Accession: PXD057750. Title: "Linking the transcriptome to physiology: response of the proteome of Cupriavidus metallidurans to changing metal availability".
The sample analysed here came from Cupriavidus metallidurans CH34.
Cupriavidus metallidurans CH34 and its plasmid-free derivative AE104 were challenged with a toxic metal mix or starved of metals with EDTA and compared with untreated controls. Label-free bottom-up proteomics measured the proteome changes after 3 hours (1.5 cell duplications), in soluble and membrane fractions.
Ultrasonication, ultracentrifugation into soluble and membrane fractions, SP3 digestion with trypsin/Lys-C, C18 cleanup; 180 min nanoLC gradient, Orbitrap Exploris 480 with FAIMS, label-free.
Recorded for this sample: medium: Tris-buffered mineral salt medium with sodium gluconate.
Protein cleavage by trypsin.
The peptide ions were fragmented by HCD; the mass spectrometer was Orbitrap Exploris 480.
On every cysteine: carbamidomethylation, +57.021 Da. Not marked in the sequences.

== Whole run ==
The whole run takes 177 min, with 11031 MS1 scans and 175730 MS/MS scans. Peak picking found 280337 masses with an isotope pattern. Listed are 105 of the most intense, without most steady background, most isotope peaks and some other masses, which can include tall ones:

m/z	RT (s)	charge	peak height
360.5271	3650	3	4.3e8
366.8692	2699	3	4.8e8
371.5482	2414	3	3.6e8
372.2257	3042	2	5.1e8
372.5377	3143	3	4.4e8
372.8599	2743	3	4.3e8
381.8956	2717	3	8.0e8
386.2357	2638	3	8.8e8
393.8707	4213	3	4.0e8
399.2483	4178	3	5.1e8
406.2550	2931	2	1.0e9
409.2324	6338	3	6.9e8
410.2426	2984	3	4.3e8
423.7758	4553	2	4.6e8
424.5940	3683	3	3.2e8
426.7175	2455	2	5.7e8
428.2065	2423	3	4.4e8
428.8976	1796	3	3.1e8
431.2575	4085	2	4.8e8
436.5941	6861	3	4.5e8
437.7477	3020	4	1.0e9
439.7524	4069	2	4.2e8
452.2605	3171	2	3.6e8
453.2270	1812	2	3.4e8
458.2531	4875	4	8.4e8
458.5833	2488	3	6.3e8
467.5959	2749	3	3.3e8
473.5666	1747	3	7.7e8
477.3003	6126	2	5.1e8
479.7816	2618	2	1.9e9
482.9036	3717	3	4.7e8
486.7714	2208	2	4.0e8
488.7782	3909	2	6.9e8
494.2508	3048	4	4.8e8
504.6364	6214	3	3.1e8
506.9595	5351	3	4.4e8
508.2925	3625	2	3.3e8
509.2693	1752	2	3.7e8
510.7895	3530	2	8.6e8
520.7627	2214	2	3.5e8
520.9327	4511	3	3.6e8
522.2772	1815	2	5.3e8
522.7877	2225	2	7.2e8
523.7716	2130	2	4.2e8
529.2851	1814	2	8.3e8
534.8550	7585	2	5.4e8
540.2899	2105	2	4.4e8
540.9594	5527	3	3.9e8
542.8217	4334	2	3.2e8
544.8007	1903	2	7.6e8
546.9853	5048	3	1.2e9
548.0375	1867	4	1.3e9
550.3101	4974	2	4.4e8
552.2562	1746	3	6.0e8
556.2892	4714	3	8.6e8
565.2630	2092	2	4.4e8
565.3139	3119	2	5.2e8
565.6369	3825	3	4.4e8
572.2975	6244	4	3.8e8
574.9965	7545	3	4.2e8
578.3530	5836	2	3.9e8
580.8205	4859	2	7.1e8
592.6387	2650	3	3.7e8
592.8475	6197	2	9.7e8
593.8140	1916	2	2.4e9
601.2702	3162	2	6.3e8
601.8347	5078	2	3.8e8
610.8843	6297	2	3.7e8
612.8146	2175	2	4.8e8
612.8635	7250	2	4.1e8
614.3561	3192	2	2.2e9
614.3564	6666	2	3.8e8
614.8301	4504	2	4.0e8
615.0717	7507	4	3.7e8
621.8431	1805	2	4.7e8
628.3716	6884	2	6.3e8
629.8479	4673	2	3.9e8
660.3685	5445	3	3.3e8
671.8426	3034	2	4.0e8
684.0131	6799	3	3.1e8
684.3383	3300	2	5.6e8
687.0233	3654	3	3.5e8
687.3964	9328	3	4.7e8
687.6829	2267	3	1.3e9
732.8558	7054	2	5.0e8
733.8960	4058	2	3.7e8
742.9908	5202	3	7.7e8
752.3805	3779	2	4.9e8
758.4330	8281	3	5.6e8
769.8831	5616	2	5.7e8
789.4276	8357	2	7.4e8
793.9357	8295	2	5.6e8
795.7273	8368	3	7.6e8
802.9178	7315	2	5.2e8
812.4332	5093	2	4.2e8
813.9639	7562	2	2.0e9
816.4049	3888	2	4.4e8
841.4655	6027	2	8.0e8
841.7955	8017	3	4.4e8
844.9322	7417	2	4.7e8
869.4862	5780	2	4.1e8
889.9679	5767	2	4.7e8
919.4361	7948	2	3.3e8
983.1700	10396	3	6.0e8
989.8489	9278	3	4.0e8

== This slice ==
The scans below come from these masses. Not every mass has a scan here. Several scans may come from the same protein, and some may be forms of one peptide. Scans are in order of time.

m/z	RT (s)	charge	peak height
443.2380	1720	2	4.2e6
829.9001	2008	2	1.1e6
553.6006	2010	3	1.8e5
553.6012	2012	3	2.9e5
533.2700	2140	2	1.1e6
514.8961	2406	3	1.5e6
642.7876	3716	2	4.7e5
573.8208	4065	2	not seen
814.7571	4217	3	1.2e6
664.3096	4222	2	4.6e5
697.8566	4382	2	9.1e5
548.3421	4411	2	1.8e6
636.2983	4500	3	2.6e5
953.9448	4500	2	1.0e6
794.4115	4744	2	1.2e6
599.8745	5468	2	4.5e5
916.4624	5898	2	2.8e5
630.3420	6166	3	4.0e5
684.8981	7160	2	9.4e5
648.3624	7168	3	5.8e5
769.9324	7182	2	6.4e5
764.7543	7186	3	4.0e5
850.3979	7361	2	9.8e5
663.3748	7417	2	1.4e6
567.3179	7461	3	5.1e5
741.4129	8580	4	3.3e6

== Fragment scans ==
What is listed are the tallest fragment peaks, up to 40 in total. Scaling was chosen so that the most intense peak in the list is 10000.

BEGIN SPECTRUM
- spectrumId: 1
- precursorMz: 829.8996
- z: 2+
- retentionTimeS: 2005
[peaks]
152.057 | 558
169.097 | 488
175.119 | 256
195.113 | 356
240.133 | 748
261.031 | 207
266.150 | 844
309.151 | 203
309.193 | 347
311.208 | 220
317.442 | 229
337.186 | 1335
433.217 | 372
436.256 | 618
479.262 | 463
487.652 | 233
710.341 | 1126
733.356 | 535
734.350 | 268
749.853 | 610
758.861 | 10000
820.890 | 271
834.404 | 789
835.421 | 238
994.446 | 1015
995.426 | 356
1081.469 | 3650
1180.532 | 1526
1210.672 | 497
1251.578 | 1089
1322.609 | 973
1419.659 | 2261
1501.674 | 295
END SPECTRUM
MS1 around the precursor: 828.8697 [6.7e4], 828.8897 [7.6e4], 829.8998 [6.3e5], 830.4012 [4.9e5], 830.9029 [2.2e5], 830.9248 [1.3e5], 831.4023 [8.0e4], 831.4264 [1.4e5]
Candidates:
#1 AAPPAAVSCTGGSVGGSGR	almost certain, 99%
Protein: Large extracellular alpha-helicalprotein (Rmet_3531, Q1LHH3)
Labelled peaks: y17++ at 758.861; y12+ at 1081.469; y16+ at 1419.659; y13+ at 1180.532; b4+ at 337.186; y16++ at 710.341; y14+ at 1251.578; y11+ at 994.446; y15+ at 1322.609; APP internal at 266.150; y10+ at 834.404; b3+ at 240.133; PPAAV internal at 436.256; y17-H2O++ at 749.853; y9+ at 733.356; AP internal at 169.097; b6+ at 479.262; y5+ at 433.217; PP internal at 195.113; a4+ at 309.193; p-H2O++ at 820.890; y1+ at 175.119

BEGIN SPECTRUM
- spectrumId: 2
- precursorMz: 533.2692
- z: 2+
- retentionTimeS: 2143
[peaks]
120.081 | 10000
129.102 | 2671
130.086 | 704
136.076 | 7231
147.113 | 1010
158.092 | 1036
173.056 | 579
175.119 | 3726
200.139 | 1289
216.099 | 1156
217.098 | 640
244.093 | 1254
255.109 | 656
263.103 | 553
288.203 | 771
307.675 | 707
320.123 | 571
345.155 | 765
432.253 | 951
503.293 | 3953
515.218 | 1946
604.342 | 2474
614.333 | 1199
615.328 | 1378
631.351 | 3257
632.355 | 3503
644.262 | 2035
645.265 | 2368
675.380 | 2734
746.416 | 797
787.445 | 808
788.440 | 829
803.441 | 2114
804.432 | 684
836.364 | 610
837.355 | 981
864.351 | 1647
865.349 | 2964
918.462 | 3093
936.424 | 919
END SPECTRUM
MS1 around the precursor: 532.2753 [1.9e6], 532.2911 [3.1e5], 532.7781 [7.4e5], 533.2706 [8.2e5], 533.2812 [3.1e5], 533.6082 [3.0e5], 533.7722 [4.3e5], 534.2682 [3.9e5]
Candidates:
#1 FN[Deamidated]GAATAGSIR	almost certain, 99%
Protein: Large extracellular alpha-helicalprotein (Rmet_3531, Q1LHH3)
Labelled peaks: immonium F at 120.081; y5+ at 503.293; y1+ at 175.119; y10+ at 918.462; y7+ at 675.380; y6+ at 604.342; y9+ at 803.441; N[Deamidated]GA internal at 244.093; AGS internal at 216.099; y1-NH3+ at 158.092; y4+ at 432.253; y8+ at 746.416; y2+ at 288.203; N[Deamidated]G internal at 173.056; b3+ at 320.123; b2+ at 263.103

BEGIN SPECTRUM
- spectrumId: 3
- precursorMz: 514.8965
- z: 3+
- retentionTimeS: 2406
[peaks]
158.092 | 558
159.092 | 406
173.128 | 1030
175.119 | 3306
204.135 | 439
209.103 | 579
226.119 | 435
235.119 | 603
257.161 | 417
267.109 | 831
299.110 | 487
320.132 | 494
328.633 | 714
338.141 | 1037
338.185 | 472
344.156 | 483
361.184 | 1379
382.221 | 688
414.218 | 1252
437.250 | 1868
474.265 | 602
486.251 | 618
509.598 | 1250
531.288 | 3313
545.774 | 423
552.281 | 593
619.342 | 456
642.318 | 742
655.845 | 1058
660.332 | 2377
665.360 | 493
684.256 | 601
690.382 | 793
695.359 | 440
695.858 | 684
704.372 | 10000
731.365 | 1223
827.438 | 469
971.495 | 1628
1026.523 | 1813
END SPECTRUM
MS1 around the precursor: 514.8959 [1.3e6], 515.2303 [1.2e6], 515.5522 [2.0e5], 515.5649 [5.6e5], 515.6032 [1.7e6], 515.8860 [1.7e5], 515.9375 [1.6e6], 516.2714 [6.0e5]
Candidates:
#1 EHAWCQAEGLGER	almost certain, 99%
Protein: Large extracellular alpha-helicalprotein (Rmet_3531, Q1LHH3)
Labelled peaks: y5+ at 531.288; y1+ at 175.119; y6+ at 660.332; y3+ at 361.184; y7+ at 731.365; b3+ at 338.141; b2+ at 267.109; y6-H2O+ at 642.318; y4+ at 474.265; b5+ at 684.256; y1-NH3+ at 158.092; b3-H2O+ at 320.132; y3-NH3+ at 344.156; immonium W at 159.092

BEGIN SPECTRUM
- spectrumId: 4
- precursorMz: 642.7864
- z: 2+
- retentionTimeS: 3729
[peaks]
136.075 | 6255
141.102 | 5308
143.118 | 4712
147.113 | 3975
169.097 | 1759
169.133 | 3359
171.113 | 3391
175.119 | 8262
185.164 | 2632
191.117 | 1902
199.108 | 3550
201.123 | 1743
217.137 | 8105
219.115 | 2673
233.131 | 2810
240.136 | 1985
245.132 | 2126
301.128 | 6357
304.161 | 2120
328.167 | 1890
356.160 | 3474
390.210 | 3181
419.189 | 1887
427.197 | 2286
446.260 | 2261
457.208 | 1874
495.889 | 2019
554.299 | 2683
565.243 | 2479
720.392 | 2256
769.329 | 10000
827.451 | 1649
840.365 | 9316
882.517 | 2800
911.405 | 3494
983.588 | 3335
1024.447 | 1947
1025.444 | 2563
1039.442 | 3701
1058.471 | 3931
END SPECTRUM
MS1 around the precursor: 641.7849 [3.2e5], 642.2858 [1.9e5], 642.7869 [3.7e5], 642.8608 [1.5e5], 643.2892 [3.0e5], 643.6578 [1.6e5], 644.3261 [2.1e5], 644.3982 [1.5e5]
Candidates:
#1 EPFAAGFTCER	almost certain, 99%
Protein: Large extracellular alpha-helicalprotein (Rmet_3531, Q1LHH3)
Labelled peaks: y6+ at 769.329; y7+ at 840.365; y1+ at 175.119; y9+ at 1058.471; a2+ at 199.108; y8+ at 911.405; b3-H2O+ at 356.160; y4+ at 565.243; b4-H2O+ at 427.197; y2+ at 304.161

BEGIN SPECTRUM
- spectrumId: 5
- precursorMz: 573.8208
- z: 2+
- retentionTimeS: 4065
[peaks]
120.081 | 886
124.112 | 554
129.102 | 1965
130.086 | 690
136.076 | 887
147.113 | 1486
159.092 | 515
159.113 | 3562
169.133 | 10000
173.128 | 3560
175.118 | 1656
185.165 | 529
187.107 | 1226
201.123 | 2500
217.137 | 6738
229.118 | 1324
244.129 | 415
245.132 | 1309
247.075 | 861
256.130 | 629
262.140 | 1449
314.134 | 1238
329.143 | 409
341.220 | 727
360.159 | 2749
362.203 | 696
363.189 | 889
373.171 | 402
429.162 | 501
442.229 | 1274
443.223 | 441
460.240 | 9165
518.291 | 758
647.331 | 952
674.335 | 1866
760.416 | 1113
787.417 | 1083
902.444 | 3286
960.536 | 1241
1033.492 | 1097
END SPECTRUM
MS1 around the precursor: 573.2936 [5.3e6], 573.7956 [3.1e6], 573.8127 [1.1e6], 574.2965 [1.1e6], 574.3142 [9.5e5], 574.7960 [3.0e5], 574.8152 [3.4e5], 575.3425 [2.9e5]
Candidates:
#1 SVSLLEGVSGAK	almost certain, 99%
Protein: Large extracellular alpha-helicalprotein (Rmet_3531, Q1LHH3)
Labelled peaks: a2+ at 159.113; y2-NH3+ at 201.123; y1-H2O+ at 129.102; y1+ at 147.113; y10+ at 960.536; b2+ at 187.107; y8+ at 760.416; y7+ at 647.331; y6+ at 518.291; y4+ at 362.203; y1-NH3+ at 130.086; b3-H2O+ at 256.130; GVS internal at 244.129; EGVS internal at 373.171
Probable co-eluting peptide: LMDIVDPTDK, 2+, precursor 573.79. Ions: b2+ at 245.132; y2+ at 262.140; b3+ at 360.159; y3+ at 363.189; y4+ at 460.240; y6+ at 674.335; y7+ at 787.417; y8+ at 902.444; y9+ at 1033.492

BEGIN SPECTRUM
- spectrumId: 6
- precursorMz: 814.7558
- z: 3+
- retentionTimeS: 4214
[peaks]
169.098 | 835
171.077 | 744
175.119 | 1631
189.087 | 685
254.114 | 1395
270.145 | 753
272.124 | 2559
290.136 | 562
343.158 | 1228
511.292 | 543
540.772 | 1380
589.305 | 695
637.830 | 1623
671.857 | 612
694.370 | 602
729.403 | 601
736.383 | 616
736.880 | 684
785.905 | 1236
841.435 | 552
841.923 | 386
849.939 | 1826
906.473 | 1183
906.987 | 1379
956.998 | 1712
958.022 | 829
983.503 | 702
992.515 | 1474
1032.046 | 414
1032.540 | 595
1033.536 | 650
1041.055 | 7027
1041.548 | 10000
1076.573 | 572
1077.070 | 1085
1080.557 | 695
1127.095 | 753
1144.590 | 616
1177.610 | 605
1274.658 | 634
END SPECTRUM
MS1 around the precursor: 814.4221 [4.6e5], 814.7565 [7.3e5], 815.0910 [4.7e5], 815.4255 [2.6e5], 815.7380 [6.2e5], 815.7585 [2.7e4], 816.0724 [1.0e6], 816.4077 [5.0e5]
Candidates:
#1 TSTAPATLQVEQQGSGRPWATVR with an M+1 precursor	almost certain, 99%
Protein: Large extracellular alpha-helicalprotein (Rmet_3531, Q1LHH3)
Labelled peaks: y19++ isotope at 1041.548; y19++ at 1041.055; b3-H2O+ at 272.124; y15++ at 849.939; y17++ at 956.998; y1+ at 175.119; y18++ at 992.515; y14++ at 785.905; b4-H2O+ at 343.158; y16++ at 906.473; y20++ isotope at 1077.070; AP internal at 169.098; TAP internal at 270.145; y21++ at 1127.095; b2-H2O+ at 171.077; y18-H2O++ at 983.503; b2+ at 189.087; y13++ isotope at 736.880; y13++ at 736.383; y12++ at 671.857; y6+ at 729.403; y19-NH3++ at 1032.540; y20++ at 1076.573; b3+ at 290.136; y15-NH3++ at 841.435; PATLQ internal at 511.292; y19-H2O++ at 1032.046

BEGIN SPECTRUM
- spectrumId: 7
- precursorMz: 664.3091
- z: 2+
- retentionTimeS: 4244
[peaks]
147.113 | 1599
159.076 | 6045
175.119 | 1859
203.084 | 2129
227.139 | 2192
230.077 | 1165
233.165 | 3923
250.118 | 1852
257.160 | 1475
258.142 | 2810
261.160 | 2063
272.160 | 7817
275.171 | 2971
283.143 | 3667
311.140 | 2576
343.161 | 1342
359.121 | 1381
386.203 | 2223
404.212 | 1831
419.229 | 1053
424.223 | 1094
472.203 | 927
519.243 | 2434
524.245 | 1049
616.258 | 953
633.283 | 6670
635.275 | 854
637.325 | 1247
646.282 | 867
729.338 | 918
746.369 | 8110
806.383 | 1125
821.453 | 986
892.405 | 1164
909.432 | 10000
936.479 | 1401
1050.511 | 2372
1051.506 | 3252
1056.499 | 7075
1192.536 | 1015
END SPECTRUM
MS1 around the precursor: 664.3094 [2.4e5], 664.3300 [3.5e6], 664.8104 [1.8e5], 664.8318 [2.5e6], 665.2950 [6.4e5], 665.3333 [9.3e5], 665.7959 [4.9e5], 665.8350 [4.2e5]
Candidates:
#1 NYPFTCLEQR	about even, 60%
Protein: Large extracellular alpha-helicalprotein (Rmet_3531, Q1LHH3), if the peptide is right
Labelled peaks: y8+ at 1050.511; y1+ at 175.119; a2+ at 250.118; y6+ at 806.383
Probable co-eluting peptide: SAIFYLNDEQK, 2+, precursor 664.33. Ions: y1+ at 147.113; b2+ at 159.076; b3+ at 272.160; y2+ at 275.171; y3+ at 404.212; b4+ at 419.229; y4+ at 519.243; y5+ at 633.283; y6+ at 746.369; y7+ at 909.432; y8+ at 1056.499

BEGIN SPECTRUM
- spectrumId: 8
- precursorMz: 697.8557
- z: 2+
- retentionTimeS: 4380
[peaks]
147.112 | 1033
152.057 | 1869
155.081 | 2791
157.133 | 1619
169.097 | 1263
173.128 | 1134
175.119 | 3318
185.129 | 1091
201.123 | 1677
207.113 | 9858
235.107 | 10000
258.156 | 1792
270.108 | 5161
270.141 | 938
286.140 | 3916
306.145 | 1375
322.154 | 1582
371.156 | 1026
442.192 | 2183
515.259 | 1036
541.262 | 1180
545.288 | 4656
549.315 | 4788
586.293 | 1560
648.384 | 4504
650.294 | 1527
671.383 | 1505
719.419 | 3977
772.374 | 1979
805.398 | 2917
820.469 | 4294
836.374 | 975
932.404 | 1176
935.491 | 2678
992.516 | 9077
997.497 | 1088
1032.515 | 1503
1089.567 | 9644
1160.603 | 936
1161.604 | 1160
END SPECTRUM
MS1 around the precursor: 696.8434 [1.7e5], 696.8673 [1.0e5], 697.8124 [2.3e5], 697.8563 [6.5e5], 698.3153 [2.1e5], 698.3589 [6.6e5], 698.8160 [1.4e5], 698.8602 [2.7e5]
Candidates:
#1 AYAPGDTAVFQVR	almost certain, 99%
Protein: Large extracellular alpha-helicalprotein (Rmet_3531, Q1LHH3)
Labelled peaks: b2+ at 235.107; a2+ at 207.113; y10+ at 1089.567; y9+ at 992.516; PGD internal at 270.108; y4+ at 549.315; y10++ at 545.288; y5+ at 648.384; y7+ at 820.469; y6+ at 719.419; y1+ at 175.119; PG internal at 155.081; y8+ at 935.491; PGDTA internal at 442.192; b3+ at 306.145; AP internal at 169.097; PGDTAV internal at 541.262; y11+ isotope at 1161.604; PGDT internal at 371.156; y11+ at 1160.603

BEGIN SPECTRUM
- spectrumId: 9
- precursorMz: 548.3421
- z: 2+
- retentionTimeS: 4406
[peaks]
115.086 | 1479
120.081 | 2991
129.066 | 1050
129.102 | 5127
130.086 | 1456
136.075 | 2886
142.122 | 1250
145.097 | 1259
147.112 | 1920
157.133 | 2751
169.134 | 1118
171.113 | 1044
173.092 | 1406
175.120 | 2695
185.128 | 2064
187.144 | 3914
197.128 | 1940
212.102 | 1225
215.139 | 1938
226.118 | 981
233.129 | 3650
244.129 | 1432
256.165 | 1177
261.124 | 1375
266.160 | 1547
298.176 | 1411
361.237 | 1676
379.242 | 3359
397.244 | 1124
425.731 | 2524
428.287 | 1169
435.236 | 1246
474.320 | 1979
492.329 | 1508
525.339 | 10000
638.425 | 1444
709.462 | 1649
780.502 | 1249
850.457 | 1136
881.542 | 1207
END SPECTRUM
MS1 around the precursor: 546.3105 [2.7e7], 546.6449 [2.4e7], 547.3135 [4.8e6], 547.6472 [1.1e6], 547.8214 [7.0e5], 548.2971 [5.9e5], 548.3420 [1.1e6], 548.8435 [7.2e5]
Candidates:
#1 LTTAALPPLAK	almost certain, 99%
Protein: Large extracellular alpha-helicalprotein (Rmet_3531, Q1LHH3)
Labelled peaks: y5+ at 525.339; y1-H2O+ at 129.102; a2+ at 187.144; b2-H2O+ at 197.128; b2+ at 215.139; y1+ at 147.112; y7+ at 709.462; y1-NH3+ at 130.086; y6+ at 638.425; TAA internal at 244.129; b3-H2O+ at 298.176; y8+ at 780.502; y9+ at 881.542; AAL internal at 256.165; y4+ at 428.287; TAA-H2O internal at 226.118

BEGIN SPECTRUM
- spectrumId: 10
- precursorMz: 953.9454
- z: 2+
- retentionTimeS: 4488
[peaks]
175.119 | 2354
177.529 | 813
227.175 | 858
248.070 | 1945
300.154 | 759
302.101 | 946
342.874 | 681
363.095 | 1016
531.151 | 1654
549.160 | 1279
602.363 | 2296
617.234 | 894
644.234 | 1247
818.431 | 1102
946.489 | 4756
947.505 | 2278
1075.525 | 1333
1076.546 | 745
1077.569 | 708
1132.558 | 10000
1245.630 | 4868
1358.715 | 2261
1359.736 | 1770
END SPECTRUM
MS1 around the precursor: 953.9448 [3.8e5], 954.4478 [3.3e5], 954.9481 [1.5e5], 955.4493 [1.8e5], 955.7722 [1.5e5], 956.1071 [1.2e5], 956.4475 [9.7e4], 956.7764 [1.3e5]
Candidates:
#1 SCDGELLGEGATDATGVVR	almost certain, 99%
Protein: Large extracellular alpha-helicalprotein (Rmet_3531, Q1LHH3)
Labelled peaks: y12+ at 1132.558; y13+ at 1245.630; y10+ at 946.489; y1+ at 175.119; y6+ at 602.363; y14+ at 1358.715; b2+ at 248.070; b5-H2O+ at 531.151; y11+ at 1075.525; b5+ at 549.160; b6-H2O+ at 644.234; y8+ at 818.431; b3+ at 363.095; LL internal at 227.175; GEL internal at 300.154

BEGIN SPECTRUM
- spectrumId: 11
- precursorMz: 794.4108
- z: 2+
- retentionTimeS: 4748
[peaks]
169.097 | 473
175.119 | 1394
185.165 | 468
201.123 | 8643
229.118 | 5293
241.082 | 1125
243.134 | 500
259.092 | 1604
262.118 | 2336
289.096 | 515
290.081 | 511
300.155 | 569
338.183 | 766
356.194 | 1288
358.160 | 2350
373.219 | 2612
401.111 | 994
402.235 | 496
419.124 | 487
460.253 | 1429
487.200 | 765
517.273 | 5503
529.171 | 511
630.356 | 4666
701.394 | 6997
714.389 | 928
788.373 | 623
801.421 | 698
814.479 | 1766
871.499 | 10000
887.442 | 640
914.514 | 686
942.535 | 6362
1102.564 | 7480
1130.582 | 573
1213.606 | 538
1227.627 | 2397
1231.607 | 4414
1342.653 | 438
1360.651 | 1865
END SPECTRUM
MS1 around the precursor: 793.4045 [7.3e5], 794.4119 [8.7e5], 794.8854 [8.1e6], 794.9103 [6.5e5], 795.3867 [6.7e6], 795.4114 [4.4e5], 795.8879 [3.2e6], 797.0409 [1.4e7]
Candidates:
#1 FNVPTDLSPNQTVR	highly likely, 90%
Protein: Large extracellular alpha-helicalprotein (Rmet_3531, Q1LHH3)
Labelled peaks: y11+ at 1227.627; b2+ at 262.118; y1+ at 175.119; y6+ at 714.389; y7+ at 801.421; y8+ at 914.514; y10+ at 1130.582
Probable co-eluting peptide: DLEECAGLALGSPTR, 2+, precursor 794.89. Ions: b2+ at 229.118; b3+ at 358.160; y3+ at 373.219; y4+ at 460.253; b4+ at 487.200; y5+ at 517.273; y6+ at 630.356; y7+ at 701.394; y8+ at 814.479; y9+ at 871.499; y10+ at 942.535; y11+ at 1102.564; y12+ at 1231.607; y13+ at 1360.651

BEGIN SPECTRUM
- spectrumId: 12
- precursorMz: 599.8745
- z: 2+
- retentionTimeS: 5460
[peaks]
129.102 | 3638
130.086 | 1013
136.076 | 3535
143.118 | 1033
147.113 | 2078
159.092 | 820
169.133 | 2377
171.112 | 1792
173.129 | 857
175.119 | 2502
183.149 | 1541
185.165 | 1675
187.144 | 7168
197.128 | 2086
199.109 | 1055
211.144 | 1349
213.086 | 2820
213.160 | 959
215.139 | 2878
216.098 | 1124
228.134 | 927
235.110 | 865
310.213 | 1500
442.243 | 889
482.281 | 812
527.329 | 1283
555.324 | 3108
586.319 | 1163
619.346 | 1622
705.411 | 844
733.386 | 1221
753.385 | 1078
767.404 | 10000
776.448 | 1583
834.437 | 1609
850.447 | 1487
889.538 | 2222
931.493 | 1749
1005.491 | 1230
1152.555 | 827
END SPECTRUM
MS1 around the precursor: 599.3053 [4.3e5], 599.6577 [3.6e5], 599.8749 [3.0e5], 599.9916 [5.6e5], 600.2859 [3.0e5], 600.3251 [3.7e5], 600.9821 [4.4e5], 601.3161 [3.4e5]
Candidates:
#1 LPVLAGTLSVTK	highly likely, 90%
Protein: Large extracellular alpha-helicalprotein (Rmet_3531, Q1LHH3)
Labelled peaks: y1-H2O+ at 129.102; y9+ at 889.538; y1+ at 147.113; y8+ at 776.448; a2+ at 183.149; b3+ at 310.213; b2+ at 211.144; y1-NH3+ at 130.086; y7+ at 705.411

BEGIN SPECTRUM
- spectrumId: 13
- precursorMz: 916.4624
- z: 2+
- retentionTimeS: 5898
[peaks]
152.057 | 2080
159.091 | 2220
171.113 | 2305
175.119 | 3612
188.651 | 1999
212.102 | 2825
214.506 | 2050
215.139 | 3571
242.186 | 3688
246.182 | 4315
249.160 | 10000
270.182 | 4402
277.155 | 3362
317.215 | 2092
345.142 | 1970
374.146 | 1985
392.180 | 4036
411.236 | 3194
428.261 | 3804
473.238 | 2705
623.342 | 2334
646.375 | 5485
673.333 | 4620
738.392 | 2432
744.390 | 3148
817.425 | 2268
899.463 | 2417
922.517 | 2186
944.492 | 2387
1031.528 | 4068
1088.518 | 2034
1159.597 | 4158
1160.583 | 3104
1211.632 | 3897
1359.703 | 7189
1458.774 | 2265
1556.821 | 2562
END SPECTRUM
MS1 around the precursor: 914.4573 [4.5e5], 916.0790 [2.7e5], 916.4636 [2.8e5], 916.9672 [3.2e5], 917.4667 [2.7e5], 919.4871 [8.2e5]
Candidates:
#1 GGMQVSLQSSLAGGMPGVR	almost certain, 99%
Protein: Large extracellular alpha-helicalprotein (Rmet_3531, Q1LHH3)
Labelled peaks: y14+ at 1359.703; b7+ at 673.333; y11+ at 1031.528; y4+ at 428.261; y1+ at 175.119; y4-NH3+ at 411.236; y8+ at 744.390; y10+ at 944.492; y15+ at 1458.774; b4+ at 374.146

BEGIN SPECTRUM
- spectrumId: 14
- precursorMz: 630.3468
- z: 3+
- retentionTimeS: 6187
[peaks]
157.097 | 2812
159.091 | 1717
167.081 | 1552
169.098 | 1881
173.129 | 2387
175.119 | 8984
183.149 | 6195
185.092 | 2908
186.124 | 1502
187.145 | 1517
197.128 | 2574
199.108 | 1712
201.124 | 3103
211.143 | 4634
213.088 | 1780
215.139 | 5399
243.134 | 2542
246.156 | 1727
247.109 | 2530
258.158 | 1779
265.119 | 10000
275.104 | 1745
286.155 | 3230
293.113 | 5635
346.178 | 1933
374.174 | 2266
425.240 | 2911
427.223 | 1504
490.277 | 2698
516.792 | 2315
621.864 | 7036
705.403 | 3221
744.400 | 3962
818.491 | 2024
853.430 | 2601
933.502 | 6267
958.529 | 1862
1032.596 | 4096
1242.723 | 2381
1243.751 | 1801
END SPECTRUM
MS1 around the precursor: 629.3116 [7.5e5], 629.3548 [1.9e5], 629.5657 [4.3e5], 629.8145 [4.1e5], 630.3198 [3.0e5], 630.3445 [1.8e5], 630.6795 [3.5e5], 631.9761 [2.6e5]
Candidates:
#1 EYVAPSPLVDLSKPAFR	almost certain, 99%
Protein: Large extracellular alpha-helicalprotein (Rmet_3531, Q1LHH3)
Labelled peaks: a2+ at 265.119; y1+ at 175.119; y11++ at 621.864; y8+ at 933.502; PL-CO internal at 183.149; b2+ at 293.113; PL internal at 211.143; y9+ at 1032.596; y6+ at 705.403; LS internal at 201.124; PLVD internal at 425.240; PS internal at 185.092; PS-CO internal at 157.097; y4+ at 490.277; LS-CO internal at 173.129; y11+ at 1242.723; y9++ at 516.792; b3-H2O+ at 374.174; y7+ at 818.491; AP internal at 169.098; b2-H2O+ at 275.104; PS-H2O internal at 167.081

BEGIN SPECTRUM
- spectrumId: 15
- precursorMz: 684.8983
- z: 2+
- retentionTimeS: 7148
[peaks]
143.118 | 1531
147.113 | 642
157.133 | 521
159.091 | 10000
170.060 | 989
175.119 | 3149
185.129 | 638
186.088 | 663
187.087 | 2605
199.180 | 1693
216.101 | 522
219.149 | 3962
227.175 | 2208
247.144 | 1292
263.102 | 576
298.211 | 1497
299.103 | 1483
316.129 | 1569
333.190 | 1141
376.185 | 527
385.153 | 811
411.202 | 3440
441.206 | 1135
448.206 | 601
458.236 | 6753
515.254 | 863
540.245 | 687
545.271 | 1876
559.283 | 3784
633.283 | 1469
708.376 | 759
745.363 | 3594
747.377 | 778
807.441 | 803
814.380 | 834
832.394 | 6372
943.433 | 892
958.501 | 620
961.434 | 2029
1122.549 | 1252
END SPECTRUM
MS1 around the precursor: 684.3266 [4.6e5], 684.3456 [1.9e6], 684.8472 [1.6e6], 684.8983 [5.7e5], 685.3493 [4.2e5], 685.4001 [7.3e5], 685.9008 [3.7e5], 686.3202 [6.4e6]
Candidates:
#1 LLALATQLPDWK	almost certain, 99%
Protein: Large extracellular alpha-helicalprotein (Rmet_3531, Q1LHH3)
Labelled peaks: immonium W at 159.091; b2+ at 227.175; y4+ at 545.271; a2+ at 199.180; b3+ at 298.211; y2+ at 333.190; y1+ at 147.113; y8+ at 958.501

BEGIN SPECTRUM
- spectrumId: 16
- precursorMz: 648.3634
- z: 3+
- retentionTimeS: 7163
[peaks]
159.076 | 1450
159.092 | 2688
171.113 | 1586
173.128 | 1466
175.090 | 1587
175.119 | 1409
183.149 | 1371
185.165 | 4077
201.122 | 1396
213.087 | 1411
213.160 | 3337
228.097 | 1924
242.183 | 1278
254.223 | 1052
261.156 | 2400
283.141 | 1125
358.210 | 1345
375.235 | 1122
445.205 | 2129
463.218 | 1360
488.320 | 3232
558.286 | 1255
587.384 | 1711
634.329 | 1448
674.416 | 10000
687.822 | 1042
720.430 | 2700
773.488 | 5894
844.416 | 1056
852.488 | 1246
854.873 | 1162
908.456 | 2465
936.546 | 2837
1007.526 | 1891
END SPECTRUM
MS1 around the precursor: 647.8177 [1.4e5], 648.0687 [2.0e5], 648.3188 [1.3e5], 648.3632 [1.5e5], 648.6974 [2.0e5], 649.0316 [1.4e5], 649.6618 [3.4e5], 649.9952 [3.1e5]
Candidates:
#1 VKPEWGPNVYVSVLSIR	almost certain, 99%
Protein: Large extracellular alpha-helicalprotein (Rmet_3531, Q1LHH3)
Labelled peaks: y6+ at 674.416; y7+ at 773.488; VL-CO internal at 185.165; VL internal at 213.160; y4+ at 488.320; y8+ at 936.546; immonium W at 159.092; b8+ at 908.456; b9+ at 1007.526; y5+ at 587.384; LS-CO internal at 173.128; y1+ at 175.119; LS internal at 201.122; y3-NH3+ at 358.210; y3+ at 375.235

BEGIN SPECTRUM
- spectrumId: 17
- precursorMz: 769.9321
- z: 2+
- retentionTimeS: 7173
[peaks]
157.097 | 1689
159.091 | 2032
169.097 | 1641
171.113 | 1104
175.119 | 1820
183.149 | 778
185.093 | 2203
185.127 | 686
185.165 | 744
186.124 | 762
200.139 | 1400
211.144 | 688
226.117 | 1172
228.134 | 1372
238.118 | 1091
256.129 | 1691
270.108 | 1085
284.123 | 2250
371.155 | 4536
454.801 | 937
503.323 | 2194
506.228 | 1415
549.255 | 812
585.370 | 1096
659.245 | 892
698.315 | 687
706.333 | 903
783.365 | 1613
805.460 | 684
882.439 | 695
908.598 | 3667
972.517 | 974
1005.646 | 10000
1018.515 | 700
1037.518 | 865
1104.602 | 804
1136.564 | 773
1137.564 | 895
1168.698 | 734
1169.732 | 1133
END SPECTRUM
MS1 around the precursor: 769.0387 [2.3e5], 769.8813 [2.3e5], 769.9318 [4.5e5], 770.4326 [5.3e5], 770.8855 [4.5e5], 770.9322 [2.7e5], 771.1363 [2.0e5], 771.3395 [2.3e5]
Candidates:
#1 SPADYPPLLPVTLR	almost certain, 99%
Protein: Large extracellular alpha-helicalprotein (Rmet_3531, Q1LHH3)
Labelled peaks: y9+ at 1005.646; b4+ at 371.155; y8+ at 908.598; PAD internal at 284.123; b2+ at 185.093; y9++ at 503.323; y1+ at 175.119; b3+ at 256.129; a2+ at 157.097; PA internal at 169.097; a3+ at 228.134; y5+ at 585.370; b3-H2O+ at 238.118; y8++ at 454.801; PL-CO internal at 183.149; y10+ at 1168.698; PL internal at 211.144

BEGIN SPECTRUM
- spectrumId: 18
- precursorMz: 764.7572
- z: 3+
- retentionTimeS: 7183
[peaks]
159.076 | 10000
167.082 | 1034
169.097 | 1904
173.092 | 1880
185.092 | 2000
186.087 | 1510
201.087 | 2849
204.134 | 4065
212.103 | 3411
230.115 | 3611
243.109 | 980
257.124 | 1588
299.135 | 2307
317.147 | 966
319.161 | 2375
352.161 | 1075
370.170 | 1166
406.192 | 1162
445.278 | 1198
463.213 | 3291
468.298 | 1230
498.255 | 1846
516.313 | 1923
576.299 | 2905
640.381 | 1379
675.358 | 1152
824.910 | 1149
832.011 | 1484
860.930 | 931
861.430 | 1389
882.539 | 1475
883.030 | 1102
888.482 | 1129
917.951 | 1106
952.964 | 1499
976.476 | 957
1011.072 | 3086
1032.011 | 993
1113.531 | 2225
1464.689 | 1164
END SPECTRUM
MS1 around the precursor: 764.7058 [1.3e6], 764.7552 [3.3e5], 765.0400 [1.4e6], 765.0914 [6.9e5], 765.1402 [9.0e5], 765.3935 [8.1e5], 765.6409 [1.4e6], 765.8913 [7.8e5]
Candidates:
#1 AEAPCTPLRPLVVTFTAPVPR	highly likely, 90%
Protein: Large extracellular alpha-helicalprotein (Rmet_3531, Q1LHH3)
Labelled peaks: y18++ at 1011.072; b2+ at 201.087; a2+ at 173.092; y15++ at 832.011; y16++ at 882.539; y6+ at 640.381; y4+ at 468.298; y8+ at 888.482

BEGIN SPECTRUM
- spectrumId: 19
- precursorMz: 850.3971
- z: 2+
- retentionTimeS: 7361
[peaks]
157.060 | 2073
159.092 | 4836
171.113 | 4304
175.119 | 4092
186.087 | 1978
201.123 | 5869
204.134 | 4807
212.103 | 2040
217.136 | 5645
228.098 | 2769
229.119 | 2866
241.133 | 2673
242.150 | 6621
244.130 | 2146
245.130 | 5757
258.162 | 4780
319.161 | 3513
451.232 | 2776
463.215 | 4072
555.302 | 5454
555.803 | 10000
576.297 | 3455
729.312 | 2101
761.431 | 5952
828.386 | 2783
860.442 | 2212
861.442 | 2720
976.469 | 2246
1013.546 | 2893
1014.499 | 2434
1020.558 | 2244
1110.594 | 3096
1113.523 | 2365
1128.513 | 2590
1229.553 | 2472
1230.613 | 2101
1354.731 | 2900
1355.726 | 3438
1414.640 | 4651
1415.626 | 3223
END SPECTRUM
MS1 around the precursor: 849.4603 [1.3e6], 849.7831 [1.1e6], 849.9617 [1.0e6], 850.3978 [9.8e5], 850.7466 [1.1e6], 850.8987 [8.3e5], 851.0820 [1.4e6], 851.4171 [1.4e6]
Candidates:
#1 WVNATNWVYDFER	almost certain, 99%
Protein: Large extracellular alpha-helicalprotein (Rmet_3531, Q1LHH3)
Labelled peaks: immonium W at 159.092; a2+ at 258.162; y11+ at 1414.640; y1+ at 175.119; y6+ at 828.386; y3+ at 451.232; y8+ at 1128.513; y9+ at 1229.553; y5+ at 729.312

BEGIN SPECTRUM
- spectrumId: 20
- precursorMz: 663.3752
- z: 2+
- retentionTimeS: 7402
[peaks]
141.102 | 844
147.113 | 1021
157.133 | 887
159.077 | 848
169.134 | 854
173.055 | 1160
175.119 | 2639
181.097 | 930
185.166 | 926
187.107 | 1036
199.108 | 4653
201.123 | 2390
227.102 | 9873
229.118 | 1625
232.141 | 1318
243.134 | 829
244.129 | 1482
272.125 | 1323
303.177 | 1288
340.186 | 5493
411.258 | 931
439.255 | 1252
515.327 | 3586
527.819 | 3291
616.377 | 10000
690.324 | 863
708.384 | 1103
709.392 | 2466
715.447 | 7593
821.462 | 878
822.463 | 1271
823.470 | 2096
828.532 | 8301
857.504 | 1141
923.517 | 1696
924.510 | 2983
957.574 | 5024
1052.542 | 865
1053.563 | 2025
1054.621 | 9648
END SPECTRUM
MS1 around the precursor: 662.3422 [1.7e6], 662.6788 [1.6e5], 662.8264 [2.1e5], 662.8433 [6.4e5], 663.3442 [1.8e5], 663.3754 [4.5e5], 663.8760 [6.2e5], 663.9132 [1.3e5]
Candidates:
#1 GDVPELVTGLLGR	almost certain, 99%
Protein: Large extracellular alpha-helicalprotein (Rmet_3531, Q1LHH3)
Labelled peaks: y6+ at 616.377; PE internal at 227.102; y10+ at 1054.621; y8+ at 828.532; y7+ at 715.447; PEL internal at 340.186; y9+ at 957.574; PE-CO internal at 199.108; y5+ at 515.327; y10++ at 527.819; y1+ at 175.119; VT internal at 201.123; a3+ at 244.129; b3+ at 272.125; y2+ at 232.141; VPEL internal at 439.255; b2+ at 173.055; TG internal at 159.077; EL internal at 243.134

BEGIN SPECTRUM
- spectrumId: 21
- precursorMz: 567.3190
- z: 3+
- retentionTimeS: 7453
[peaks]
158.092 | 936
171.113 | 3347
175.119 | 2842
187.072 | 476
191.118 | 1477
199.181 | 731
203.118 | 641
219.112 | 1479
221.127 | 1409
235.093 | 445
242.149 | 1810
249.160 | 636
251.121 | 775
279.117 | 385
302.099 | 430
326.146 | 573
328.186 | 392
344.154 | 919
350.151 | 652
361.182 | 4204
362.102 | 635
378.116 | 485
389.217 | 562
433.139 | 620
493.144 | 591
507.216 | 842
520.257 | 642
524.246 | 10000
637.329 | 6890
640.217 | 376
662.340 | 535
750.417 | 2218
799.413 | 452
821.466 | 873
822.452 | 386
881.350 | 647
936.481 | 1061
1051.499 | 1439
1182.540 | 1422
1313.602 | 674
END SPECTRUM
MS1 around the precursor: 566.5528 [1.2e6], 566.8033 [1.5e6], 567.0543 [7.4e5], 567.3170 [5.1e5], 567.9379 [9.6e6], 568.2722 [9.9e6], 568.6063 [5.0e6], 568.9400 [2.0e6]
Candidates:
#1 SIADHLSILTDVFLR	less likely, 35%
Protein: Sodium:dicarboxylate symporter: DAACS family (gltP2, Q1LQV0), if the peptide is right
Labelled peaks: b5+ at 524.246; b6+ at 637.329; y1+ at 175.119; y6+ at 750.417; y1-NH3+ at 158.092; AD internal at 187.072
Probable co-eluting peptide: AVAFMMDDALLYGER, 3+, precursor 567.94. Ions: b2+ at 171.113; b3+ at 242.149; y3+ at 361.182; b4+ at 389.217; b5+ at 520.257; b8+ at 881.350; y8+ at 936.481; y9+ at 1051.499; y10+ at 1182.540

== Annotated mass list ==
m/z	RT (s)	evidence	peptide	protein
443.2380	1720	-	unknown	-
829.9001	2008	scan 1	AAPPAAVSCTGGSVGGSGR	Large extracellular alpha-helicalprotein (Q1LHH3)
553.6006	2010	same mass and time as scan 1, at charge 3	AAPPAAVSCTGGSVGGSGR	Large extracellular alpha-helicalprotein (Q1LHH3)
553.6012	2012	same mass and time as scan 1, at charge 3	AAPPAAVSCTGGSVGGSGR	Large extracellular alpha-helicalprotein (Q1LHH3)
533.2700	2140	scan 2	FN[Deamidated]GAATAGSIR	Large extracellular alpha-helicalprotein (Q1LHH3)
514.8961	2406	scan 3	EHAWCQAEGLGER	Large extracellular alpha-helicalprotein (Q1LHH3)
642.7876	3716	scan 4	EPFAAGFTCER	Large extracellular alpha-helicalprotein (Q1LHH3)
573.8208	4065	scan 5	SVSLLEGVSGAK	Large extracellular alpha-helicalprotein (Q1LHH3)
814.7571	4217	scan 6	TSTAPATLQVEQQGSGRPWATVR with an M+1 precursor	Large extracellular alpha-helicalprotein (Q1LHH3)
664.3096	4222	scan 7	NYPFTCLEQR (uncertain)	Large extracellular alpha-helicalprotein (Q1LHH3), if the peptide is right
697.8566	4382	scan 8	AYAPGDTAVFQVR	Large extracellular alpha-helicalprotein (Q1LHH3)
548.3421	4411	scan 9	LTTAALPPLAK	Large extracellular alpha-helicalprotein (Q1LHH3)
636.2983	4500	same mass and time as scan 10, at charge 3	SCDGELLGEGATDATGVVR	Large extracellular alpha-helicalprotein (Q1LHH3)
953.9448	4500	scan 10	SCDGELLGEGATDATGVVR	Large extracellular alpha-helicalprotein (Q1LHH3)
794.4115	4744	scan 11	FNVPTDLSPNQTVR	Large extracellular alpha-helicalprotein (Q1LHH3)
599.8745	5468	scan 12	LPVLAGTLSVTK	Large extracellular alpha-helicalprotein (Q1LHH3)
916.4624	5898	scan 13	GGMQVSLQSSLAGGMPGVR	Large extracellular alpha-helicalprotein (Q1LHH3)
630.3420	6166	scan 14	EYVAPSPLVDLSKPAFR	Large extracellular alpha-helicalprotein (Q1LHH3)
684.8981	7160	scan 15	LLALATQLPDWK	Large extracellular alpha-helicalprotein (Q1LHH3)
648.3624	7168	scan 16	VKPEWGPNVYVSVLSIR	Large extracellular alpha-helicalprotein (Q1LHH3)
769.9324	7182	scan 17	SPADYPPLLPVTLR	Large extracellular alpha-helicalprotein (Q1LHH3)
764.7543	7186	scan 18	AEAPCTPLRPLVVTFTAPVPR	Large extracellular alpha-helicalprotein (Q1LHH3)
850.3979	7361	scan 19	WVNATNWVYDFER	Large extracellular alpha-helicalprotein (Q1LHH3)
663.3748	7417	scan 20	GDVPELVTGLLGR	Large extracellular alpha-helicalprotein (Q1LHH3)
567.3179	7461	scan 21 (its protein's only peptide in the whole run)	SIADHLSILTDVFLR (only a guess)	gltP2, if the peptide is right (rests on one peptide)
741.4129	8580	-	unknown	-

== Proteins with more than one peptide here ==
- Scans 1, 2, 3, 4, 5, 6, 8, 9, 10, 11, 12, 13, 14, 15, 16, 17, 18, 19 and 20: 19 peptides of Large extracellular alpha-helicalprotein (Rmet_3531, Q1LHH3). These scans cover residues 63-94, 153-176, 250-260, 263-283, 353-363, 383-396, 470-481, 579-597, 651-664, 770-781, 1064-1076, 1112-1128, 1160-1176, 1494-1512, 1725-1749 and 1819-1841 of its 1993 residues. Scan 7 may belong here too.